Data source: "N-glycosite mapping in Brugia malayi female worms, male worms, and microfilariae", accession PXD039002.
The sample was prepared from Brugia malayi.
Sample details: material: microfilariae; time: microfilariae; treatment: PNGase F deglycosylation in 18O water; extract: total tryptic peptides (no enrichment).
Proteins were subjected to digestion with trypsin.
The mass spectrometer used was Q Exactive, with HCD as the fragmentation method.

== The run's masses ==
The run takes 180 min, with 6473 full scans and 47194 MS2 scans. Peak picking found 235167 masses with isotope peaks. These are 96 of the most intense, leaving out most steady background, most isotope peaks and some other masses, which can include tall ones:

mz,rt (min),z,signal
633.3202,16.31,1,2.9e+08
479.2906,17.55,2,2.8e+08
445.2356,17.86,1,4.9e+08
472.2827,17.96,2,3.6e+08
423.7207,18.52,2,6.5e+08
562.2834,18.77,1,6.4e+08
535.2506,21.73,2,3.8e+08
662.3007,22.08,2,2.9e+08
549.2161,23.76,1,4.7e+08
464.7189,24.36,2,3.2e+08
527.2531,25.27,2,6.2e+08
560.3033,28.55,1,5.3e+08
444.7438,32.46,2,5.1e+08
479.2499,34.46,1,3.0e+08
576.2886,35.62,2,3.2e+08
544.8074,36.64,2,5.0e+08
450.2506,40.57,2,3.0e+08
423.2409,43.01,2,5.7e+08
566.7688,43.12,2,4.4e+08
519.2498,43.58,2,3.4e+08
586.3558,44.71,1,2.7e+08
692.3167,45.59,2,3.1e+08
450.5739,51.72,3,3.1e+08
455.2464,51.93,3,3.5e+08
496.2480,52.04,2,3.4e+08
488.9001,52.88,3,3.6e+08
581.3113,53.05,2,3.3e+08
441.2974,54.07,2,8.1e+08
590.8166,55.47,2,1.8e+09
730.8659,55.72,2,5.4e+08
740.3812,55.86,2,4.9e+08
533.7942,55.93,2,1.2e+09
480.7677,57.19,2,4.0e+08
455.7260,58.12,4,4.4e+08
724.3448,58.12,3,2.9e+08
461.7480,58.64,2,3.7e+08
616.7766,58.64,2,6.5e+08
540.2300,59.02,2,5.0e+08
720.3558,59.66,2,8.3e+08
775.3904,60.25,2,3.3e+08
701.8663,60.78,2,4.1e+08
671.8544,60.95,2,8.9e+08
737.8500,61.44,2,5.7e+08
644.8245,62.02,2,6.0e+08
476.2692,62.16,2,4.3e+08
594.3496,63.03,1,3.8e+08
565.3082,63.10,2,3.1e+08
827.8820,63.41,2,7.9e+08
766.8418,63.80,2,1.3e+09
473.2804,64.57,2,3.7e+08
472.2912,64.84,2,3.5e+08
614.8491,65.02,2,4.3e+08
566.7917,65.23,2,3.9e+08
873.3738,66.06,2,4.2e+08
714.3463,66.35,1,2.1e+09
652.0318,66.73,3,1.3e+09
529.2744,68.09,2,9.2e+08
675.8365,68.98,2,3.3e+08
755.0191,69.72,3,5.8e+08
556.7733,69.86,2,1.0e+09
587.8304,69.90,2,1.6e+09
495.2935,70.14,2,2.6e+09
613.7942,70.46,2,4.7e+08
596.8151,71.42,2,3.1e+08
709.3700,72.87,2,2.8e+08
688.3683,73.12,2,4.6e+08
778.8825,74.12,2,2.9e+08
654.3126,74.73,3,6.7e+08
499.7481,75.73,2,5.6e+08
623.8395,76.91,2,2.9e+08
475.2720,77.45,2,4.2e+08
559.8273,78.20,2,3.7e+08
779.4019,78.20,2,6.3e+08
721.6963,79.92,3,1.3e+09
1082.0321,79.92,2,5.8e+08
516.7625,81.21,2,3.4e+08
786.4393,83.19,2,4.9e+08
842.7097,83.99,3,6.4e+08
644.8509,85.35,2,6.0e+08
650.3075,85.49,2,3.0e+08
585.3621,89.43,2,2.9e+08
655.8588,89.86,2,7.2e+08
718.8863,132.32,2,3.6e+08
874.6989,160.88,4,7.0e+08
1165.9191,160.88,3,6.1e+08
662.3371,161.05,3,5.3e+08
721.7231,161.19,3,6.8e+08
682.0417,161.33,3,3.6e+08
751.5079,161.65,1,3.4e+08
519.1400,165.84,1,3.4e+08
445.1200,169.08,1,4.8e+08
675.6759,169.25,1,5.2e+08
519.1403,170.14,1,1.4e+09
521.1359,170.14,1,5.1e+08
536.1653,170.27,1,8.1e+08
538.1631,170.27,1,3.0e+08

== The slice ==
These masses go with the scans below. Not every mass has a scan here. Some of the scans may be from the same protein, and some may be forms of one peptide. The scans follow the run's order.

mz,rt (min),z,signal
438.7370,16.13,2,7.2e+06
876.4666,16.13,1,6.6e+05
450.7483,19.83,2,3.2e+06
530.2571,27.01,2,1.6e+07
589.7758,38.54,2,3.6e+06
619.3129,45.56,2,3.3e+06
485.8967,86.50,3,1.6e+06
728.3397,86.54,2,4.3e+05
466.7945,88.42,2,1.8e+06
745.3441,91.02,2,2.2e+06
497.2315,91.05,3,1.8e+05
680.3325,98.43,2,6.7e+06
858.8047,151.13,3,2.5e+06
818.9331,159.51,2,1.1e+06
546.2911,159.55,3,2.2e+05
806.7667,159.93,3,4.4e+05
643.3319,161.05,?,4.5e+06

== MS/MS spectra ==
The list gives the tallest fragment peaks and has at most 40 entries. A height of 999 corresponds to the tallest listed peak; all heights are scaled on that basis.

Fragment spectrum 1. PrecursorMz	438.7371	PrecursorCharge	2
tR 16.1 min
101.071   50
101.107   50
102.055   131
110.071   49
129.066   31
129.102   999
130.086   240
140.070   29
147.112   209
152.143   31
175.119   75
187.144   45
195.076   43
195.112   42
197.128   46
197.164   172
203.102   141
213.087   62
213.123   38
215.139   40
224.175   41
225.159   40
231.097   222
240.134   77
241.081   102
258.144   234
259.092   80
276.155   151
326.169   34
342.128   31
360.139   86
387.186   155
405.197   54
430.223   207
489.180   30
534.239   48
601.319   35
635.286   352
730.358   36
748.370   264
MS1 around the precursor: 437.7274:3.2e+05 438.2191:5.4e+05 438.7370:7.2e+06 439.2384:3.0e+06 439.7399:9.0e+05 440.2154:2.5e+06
Ions assigned: a_1 at 101.107, imm(E) at 102.055, y_1-18 at 129.102, y_1-17 at 130.086, y_1 at 147.112, internal IT-28 at 187.144, internal IT-18 at 197.128, internal TE-28 at 203.102, internal TE-18 at 213.087, internal IT at 215.139, b_2-18 at 224.175, b_2-17 at 225.159, internal TE at 231.097, internal EE-18 at 241.081, y_2-18 at 258.144, internal EE at 259.092, y_2 at 276.155, internal TEE-18 at 342.128, internal TEE at 360.139, y_3-18 at 387.186, y_3 at 405.197, precursor-17^2+ at 430.223, internal TEEE at 489.180, y_4 at 534.239, b_5 at 601.319, y_5 at 635.286, b_6 at 730.358, y_6 at 748.370
Candidate sequences: {"KITEEEK": "high"}
Source protein: 60S ribosomal protein L13 (bma-rpl-13, A0A1S0T0D4)

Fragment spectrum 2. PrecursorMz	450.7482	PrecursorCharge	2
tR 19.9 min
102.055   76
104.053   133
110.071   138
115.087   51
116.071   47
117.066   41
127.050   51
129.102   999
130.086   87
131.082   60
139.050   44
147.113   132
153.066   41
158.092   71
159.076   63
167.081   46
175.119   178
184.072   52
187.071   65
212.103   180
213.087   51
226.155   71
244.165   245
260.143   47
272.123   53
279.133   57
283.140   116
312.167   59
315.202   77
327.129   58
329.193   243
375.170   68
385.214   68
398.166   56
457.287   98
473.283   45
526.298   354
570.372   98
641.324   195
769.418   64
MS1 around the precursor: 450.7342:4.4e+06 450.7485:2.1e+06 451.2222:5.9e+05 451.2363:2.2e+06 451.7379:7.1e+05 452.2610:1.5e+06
Ions assigned: imm(E) at 102.055, a_2 at 117.066, b_2-18 at 127.050, y_1-17 at 158.092, y_1 at 175.119, b_3-18 at 184.072, y_3-17 at 312.167, y_3 at 329.193, y_4 at 457.287, y_5 at 570.372
Candidate sequences: {"GSGELKPGR": "high"}
Source protein: Bm5768 (Bm5768, A0A0K0JKA0)
Probable co-eluting peptide: MKDPNAPK, 2+, precursor 450.73. Ions: y_1 at 147.113, y_2 at 244.165, b_2 at 260.143, y_3 at 315.202, b_3 at 375.170, y_5 at 526.298, y_6 at 641.324, y_7 at 769.418

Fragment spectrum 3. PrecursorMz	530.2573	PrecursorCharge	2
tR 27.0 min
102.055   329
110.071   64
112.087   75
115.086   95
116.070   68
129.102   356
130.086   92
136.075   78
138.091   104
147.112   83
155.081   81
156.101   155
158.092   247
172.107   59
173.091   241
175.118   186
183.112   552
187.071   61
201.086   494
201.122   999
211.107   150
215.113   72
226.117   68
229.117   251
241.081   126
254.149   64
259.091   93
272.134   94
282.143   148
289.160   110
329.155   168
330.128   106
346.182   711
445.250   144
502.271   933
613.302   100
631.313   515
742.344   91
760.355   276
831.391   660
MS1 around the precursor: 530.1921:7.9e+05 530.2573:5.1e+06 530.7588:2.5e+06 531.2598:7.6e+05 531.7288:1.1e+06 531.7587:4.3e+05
Ions assigned: a_1 at 102.055, imm(R-17) at 112.087, y_1-17 at 158.092, internal AE-28 at 173.091, y_1 at 175.118, internal EG at 187.071, internal AE at 201.086, a_2 at 201.122, b_2-18 at 211.107, y_2-17 at 215.113, b_2 at 229.117, internal EE-18 at 241.081, internal EE at 259.091, y_3-17 at 272.134, b_3-18 at 282.143, y_3 at 289.160, y_4-17 at 329.155, internal AEE at 330.128, y_4 at 346.182, y_5 at 445.250, y_6 at 502.271, y_7-18 at 613.302, y_7 at 631.313, y_8-18 at 742.344, y_8 at 760.355, y_9 at 831.391
Candidate sequences: {"EVAEEGVGGGR": "high"}
Source protein: 60S ribosomal protein L13 (bma-rpl-13, A0A1S0T0D4)

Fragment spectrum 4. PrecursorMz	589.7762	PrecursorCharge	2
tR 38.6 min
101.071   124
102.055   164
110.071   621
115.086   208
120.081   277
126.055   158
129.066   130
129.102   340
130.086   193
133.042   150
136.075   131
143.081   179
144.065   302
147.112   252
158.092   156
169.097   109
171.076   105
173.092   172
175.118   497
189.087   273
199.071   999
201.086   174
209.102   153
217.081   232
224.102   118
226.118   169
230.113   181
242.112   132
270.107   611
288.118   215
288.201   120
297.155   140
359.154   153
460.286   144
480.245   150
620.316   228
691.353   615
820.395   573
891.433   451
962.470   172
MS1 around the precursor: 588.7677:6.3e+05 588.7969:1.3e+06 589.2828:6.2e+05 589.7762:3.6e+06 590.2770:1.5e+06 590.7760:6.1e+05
Ions assigned: imm(E) at 102.055, internal AA-28 at 115.086, imm(C(cam)) at 133.042, internal AA at 143.081, y_1-17 at 158.092, internal TA at 173.092, y_1 at 175.118, a_2 at 189.087, b_2-18 at 199.071, internal AE at 201.086, b_2 at 217.081, b_3-18 at 270.107, b_3 at 288.118, y_2 at 288.201, b_4 at 359.154, y_4 at 460.286, y_5 at 620.316, y_6 at 691.353, y_7 at 820.395, y_8 at 891.433, y_9 at 962.470
Candidate sequences: {"DTAAEAC[+57.0215]TAIR": "high"}
Source protein: BMA-SELD-1, isoform c (bma-seld-1, A0A0K0JNN8)

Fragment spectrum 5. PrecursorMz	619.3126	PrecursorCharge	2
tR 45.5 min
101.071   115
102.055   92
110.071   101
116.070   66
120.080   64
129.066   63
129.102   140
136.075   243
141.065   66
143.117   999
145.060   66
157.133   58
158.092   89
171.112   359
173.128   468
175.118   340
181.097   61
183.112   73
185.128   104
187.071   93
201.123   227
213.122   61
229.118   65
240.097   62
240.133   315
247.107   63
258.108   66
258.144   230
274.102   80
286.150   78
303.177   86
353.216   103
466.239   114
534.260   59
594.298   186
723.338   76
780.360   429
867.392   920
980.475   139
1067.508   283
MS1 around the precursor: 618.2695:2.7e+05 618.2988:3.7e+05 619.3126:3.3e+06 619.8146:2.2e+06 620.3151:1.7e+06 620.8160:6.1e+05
Ions assigned: imm(Q) at 101.071, imm(E) at 102.055, imm(Y) at 136.075, a_2 at 143.117, internal SG at 145.060, y_1-17 at 158.092, b_2 at 171.112, internal IS-28 at 173.128, y_1 at 175.118, internal IS-18 at 183.112, internal GE at 187.071, internal IS at 201.123, internal EQ-18 at 240.097, b_3-18 at 240.133, internal EQ at 258.108, b_3 at 258.144, internal SGE at 274.102, y_2-17 at 286.150, y_2 at 303.177, b_4-18 at 353.216, y_3 at 466.239, y_9^2+ at 534.260, y_4 at 594.298, y_5 at 723.338, y_6 at 780.360, y_7 at 867.392, y_8 at 980.475, y_9 at 1067.508
Candidate sequences: {"GISLSGEQYQR": "high"}
Source protein: Bm5768 (Bm5768, A0A0K0JKA0)

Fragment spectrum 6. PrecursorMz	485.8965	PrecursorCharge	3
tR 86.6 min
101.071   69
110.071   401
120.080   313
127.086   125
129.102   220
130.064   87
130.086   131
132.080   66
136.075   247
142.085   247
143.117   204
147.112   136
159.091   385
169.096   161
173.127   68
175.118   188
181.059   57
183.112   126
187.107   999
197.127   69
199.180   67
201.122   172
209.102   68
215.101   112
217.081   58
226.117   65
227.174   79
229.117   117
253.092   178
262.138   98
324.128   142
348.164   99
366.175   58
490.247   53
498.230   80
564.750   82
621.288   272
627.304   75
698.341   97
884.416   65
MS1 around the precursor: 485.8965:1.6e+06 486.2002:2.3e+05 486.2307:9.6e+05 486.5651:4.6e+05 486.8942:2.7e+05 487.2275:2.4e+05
Ions assigned: imm(H) at 110.071, y_1-18 at 129.102, y_1-17 at 130.086, y_1 at 147.112, imm(W) at 159.091, a_2 at 187.107, internal LD-28 at 201.122, internal AH at 209.102, b_2 at 215.101, internal LD at 229.117, internal HD at 253.092, y_2 at 262.138, internal AHD at 324.128, internal HDI at 366.175, y_4 at 490.247, y_8-18^2+ at 498.230, y_9^2+ at 564.750, y_10^2+ at 621.288, y_5 at 627.304, y_6 at 698.341, y_7 at 884.416
Candidate sequences: {"DVLDEWAHDIDK": "high"}
Source protein: Dynamin-like GTPase OPA1, mitochondrial (Bma-eat-3, A0A1P6BX55)

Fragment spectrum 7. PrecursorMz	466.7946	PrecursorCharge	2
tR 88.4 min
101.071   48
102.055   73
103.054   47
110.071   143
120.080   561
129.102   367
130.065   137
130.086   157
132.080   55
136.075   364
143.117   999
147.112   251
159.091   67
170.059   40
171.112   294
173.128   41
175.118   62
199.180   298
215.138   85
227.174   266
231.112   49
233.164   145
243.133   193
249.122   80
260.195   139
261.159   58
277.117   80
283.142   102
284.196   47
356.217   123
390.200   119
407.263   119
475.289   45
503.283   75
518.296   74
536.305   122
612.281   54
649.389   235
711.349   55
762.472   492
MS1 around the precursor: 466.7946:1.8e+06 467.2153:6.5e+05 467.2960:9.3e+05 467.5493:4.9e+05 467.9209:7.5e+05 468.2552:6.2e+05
Ions assigned: imm(E) at 102.055, imm(F) at 120.080, y_1-18 at 129.102, y_1-17 at 130.086, a_2 at 143.117, y_1 at 147.112, b_2 at 171.112, internal LL-28 at 199.180, internal LE-28 at 215.138, internal LL at 227.174, internal FL-28 at 233.164, internal LE at 243.133, internal EF-28 at 249.122, y_2 at 260.195, internal FL at 261.159, internal EF at 277.117, b_3 at 284.196, internal LLE at 356.217, internal LEF at 390.200, y_3 at 407.263, internal LLEF at 503.283, y_4-18 at 518.296, y_4 at 536.305, y_5 at 649.389, y_6 at 762.472
Candidate sequences: {"AVLLEFLK": "high"}
Source protein: BMA-SELD-1, isoform c (bma-seld-1, A0A0K0JNN8)

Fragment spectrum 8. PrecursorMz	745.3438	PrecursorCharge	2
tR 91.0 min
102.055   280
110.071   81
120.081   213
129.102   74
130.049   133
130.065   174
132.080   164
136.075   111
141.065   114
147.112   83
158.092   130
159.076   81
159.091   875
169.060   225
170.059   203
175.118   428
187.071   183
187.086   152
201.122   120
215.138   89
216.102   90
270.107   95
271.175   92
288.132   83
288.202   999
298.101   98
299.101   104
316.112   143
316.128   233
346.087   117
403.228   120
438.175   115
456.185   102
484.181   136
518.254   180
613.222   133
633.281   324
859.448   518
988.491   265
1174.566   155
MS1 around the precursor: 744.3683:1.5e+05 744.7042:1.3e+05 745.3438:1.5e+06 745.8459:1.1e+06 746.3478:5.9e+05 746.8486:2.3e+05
Ions assigned: a_1 at 102.055, y_1-17 at 158.092, a_2 at 159.076, imm(W) at 159.091, b_2-18 at 169.060, y_1 at 175.118, b_2 at 187.071, y_2-17 at 271.175, internal EW-28 at 288.132, y_2 at 288.202, b_3-18 at 298.101, b_3 at 316.112, internal EW at 316.128, internal DDD at 346.087, y_3 at 403.228, b_4-18 at 484.181, y_4 at 518.254, b_5-18 at 613.222, y_5 at 633.281, y_7 at 859.448, y_8 at 988.491, y_9 at 1174.566
Candidate sequences: {"EGEWEIIDDDLR": "high"}
Source protein: Bm3172 (Bm1_10825, A0A0K0J943)

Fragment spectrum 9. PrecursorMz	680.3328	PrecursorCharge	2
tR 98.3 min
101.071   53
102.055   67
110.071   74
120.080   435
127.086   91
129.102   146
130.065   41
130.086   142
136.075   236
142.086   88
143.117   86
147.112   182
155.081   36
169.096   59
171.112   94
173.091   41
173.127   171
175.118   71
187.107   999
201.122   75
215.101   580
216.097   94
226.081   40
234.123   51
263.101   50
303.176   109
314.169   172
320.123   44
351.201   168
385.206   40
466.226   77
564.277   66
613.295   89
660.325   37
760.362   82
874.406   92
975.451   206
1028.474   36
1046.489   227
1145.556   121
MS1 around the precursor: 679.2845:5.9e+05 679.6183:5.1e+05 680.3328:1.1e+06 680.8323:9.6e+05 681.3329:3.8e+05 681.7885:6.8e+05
Ions assigned: imm(F) at 120.080, y_1-18 at 129.102, y_1-17 at 130.086, internal VA-28 at 143.117, y_1 at 147.112, internal AT-18 at 155.081, internal VA at 171.112, internal AT at 173.091, a_2 at 187.107, b_2 at 215.101, internal TN at 216.097, internal FD at 263.101, b_3 at 314.169, internal FDG at 320.123, y_3 at 351.201, b_4 at 385.206, y_4 at 466.226, y_10-18^2+ at 564.277, y_5 at 613.295, y_6 at 760.362, y_7 at 874.406, y_8 at 975.451, y_9-18 at 1028.474, y_9 at 1046.489, y_10 at 1145.556
Candidate sequences: {"DVVATNFFDGFK": "high"}
Source protein: BMA-SELD-1, isoform c (bma-seld-1, A0A0K0JNN8)

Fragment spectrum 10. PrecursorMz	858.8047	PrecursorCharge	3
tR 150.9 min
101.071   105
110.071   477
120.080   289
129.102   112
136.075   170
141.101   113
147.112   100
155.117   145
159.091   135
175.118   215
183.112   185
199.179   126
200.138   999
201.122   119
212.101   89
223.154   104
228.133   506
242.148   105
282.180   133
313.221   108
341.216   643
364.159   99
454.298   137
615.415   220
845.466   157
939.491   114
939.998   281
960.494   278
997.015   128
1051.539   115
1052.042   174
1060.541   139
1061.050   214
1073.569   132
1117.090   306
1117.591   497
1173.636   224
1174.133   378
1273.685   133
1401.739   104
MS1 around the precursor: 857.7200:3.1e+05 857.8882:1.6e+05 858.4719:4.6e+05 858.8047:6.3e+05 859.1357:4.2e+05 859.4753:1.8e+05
Ions assigned: imm(Q) at 101.071, imm(H) at 110.071, y_1 at 175.118, internal SL-18 at 183.112, a_2 at 200.138, internal SL at 201.122, internal NP at 212.101, b_2 at 228.133, internal IQ at 242.148, a_3 at 313.221, b_3 at 341.216, internal PEH at 364.159, b_4 at 454.298, y_5 at 615.415, y_7 at 845.466, y_16^2+ at 939.491, y_16^2+ 13C at 939.998, y_8 at 960.494, y_18-18^2+ at 1051.539, y_18-17^2+ at 1052.042, y_18^2+ at 1060.541, y_18^2+ 13C at 1061.050, y_9 at 1073.569, y_19^2+ at 1117.090, y_19^2+ 13C at 1117.591, y_20^2+ at 1173.636, y_20^2+ 13C at 1174.133, y_11 at 1273.685, y_12 at 1401.739
Candidate sequences: {"NLLIQNPEHIQSLLDDDLTILR with an M+1 precursor": "fairly high", "NLLIQN[+0.9840]PEHIQSLLDDDLTILR": "very low"}
The extra dalton could be deamidation or an isotope peak.
Source protein: Dynamin-like GTPase OPA1, mitochondrial (Bma-eat-3, A0A1P6BX55)

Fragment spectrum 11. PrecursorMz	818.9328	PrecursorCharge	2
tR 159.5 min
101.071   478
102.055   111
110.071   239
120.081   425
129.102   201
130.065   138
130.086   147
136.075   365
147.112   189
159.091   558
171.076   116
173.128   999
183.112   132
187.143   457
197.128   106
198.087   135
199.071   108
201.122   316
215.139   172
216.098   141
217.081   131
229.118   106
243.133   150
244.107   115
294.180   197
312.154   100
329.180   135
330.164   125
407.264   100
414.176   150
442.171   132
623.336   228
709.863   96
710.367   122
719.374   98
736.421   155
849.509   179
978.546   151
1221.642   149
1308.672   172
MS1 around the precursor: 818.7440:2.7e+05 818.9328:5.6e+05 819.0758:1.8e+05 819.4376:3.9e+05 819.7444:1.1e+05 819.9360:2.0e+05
Ions assigned: imm(Q) at 101.071, imm(E) at 102.055, imm(F) at 120.081, y_1-18 at 129.102, y_1-17 at 130.086, y_1 at 147.112, imm(W) at 159.091, a_2 at 173.128, b_2-18 at 183.112, internal QS-18 at 198.087, internal SE-18 at 199.071, b_2 at 201.122, internal EI-28 at 215.139, internal QS at 216.098, internal SE at 217.081, internal EI at 243.133, internal GW at 244.107, y_2 at 294.180, b_3-17 at 312.154, b_3 at 329.180, internal LSE at 330.164, y_3 at 407.264, y_5 at 623.336, y_12-18^2+ at 709.863, y_12-17^2+ at 710.367, y_6 at 736.421, y_7 at 849.509, y_8 at 978.546, y_10 at 1221.642, y_11 at 1308.672
Candidate sequences: {"SIQSGWEILSELFK": "high"}
Source protein: Dynamin-like GTPase OPA1, mitochondrial (Bma-eat-3, A0A1P6BX55)

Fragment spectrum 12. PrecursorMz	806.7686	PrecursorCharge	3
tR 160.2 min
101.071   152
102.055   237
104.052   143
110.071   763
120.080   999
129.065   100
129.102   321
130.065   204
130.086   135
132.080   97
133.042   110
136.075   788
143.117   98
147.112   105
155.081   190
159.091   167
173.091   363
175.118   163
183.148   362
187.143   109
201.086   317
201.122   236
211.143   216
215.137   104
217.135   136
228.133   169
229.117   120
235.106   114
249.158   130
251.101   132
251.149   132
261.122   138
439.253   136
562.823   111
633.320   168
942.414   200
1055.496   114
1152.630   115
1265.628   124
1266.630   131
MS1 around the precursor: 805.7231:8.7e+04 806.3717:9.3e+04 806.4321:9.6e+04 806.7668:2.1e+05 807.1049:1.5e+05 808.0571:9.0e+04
Ions assigned: imm(Q) at 101.071, imm(E) at 102.055, imm(M) at 104.052, imm(H) at 110.071, imm(F) at 120.080, y_1-18 at 129.102, y_1-17 at 130.086, imm(Y) at 136.075, y_1 at 147.112, a_2 at 173.091, internal LP-28 at 183.148, internal TL-28 at 187.143, b_2 at 201.086, internal IS at 201.122, internal LP at 211.143, internal TL at 215.137, internal VQ at 228.133, internal EV at 229.117, internal IH at 251.149, internal PIID at 439.253, y_11^2+ at 633.320, y_8 at 942.414, y_9 at 1055.496, b_10 at 1152.630, y_11 at 1265.628, y_11 13C at 1266.630
Candidate sequences: {"AEVQFIIHTLPIIDYMADISK with an M+1 precursor": "medium"}
Source protein: BMA-SELD-1, isoform c (bma-seld-1, A0A0K0JNN8), if the peptide is right

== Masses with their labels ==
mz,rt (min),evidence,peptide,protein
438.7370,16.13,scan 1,KITEEEK,bma-rpl-13
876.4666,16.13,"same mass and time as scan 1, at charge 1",KITEEEK,bma-rpl-13
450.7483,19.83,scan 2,GSGELKPGR,Bm5768 (A0A0K0JKA0)
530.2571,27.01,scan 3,EVAEEGVGGGR,bma-rpl-13
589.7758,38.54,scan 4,DTAAEAC[+57.0215]TAIR,bma-seld-1
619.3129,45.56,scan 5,GISLSGEQYQR,Bm5768 (A0A0K0JKA0)
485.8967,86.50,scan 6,DVLDEWAHDIDK,Bma-eat-3
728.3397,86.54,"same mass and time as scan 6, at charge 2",DVLDEWAHDIDK,Bma-eat-3
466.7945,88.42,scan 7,AVLLEFLK,bma-seld-1
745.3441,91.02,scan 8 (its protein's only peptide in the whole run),EGEWEIIDDDLR,Bm3172 (A0A0K0J943) (rests on one peptide)
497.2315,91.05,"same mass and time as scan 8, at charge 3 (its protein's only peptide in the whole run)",EGEWEIIDDDLR,Bm3172 (A0A0K0J943) (rests on one peptide)
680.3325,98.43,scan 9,DVVATNFFDGFK,bma-seld-1
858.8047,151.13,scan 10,NLLIQNPEHIQSLLDDDLTILR with an M+1 precursor,Bma-eat-3
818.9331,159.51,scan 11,SIQSGWEILSELFK,Bma-eat-3
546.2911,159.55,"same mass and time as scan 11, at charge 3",SIQSGWEILSELFK,Bma-eat-3
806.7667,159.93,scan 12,AEVQFIIHTLPIIDYMADISK with an M+1 precursor (uncertain),"bma-seld-1, if the peptide is right"
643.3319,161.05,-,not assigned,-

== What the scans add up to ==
- Scans 1 and 3: 2 peptides of 60S ribosomal protein L13 (bma-rpl-13, A0A1S0T0D4). These scans cover residues 168-174 and 201-211 of its 212 residues.
- Scans 2 and 5: 2 peptides of Bm5768 (Bm5768, A0A0K0JKA0). These scans cover residues 86-94 and 96-106 of its 121 residues.
- Scans 4, 7 and 9: 3 peptides of BMA-SELD-1, isoform c (bma-seld-1, A0A0K0JNN8). These scans cover residues 41-48 and 127-149 of its 386 residues. Scan 12 may belong here too.
- Scans 6, 10 and 11: 3 peptides of Dynamin-like GTPase OPA1, mitochondrial (Bma-eat-3, A0A1P6BX55). These scans cover residues 674-687, 805-826 and 921-932 of its 971 residues.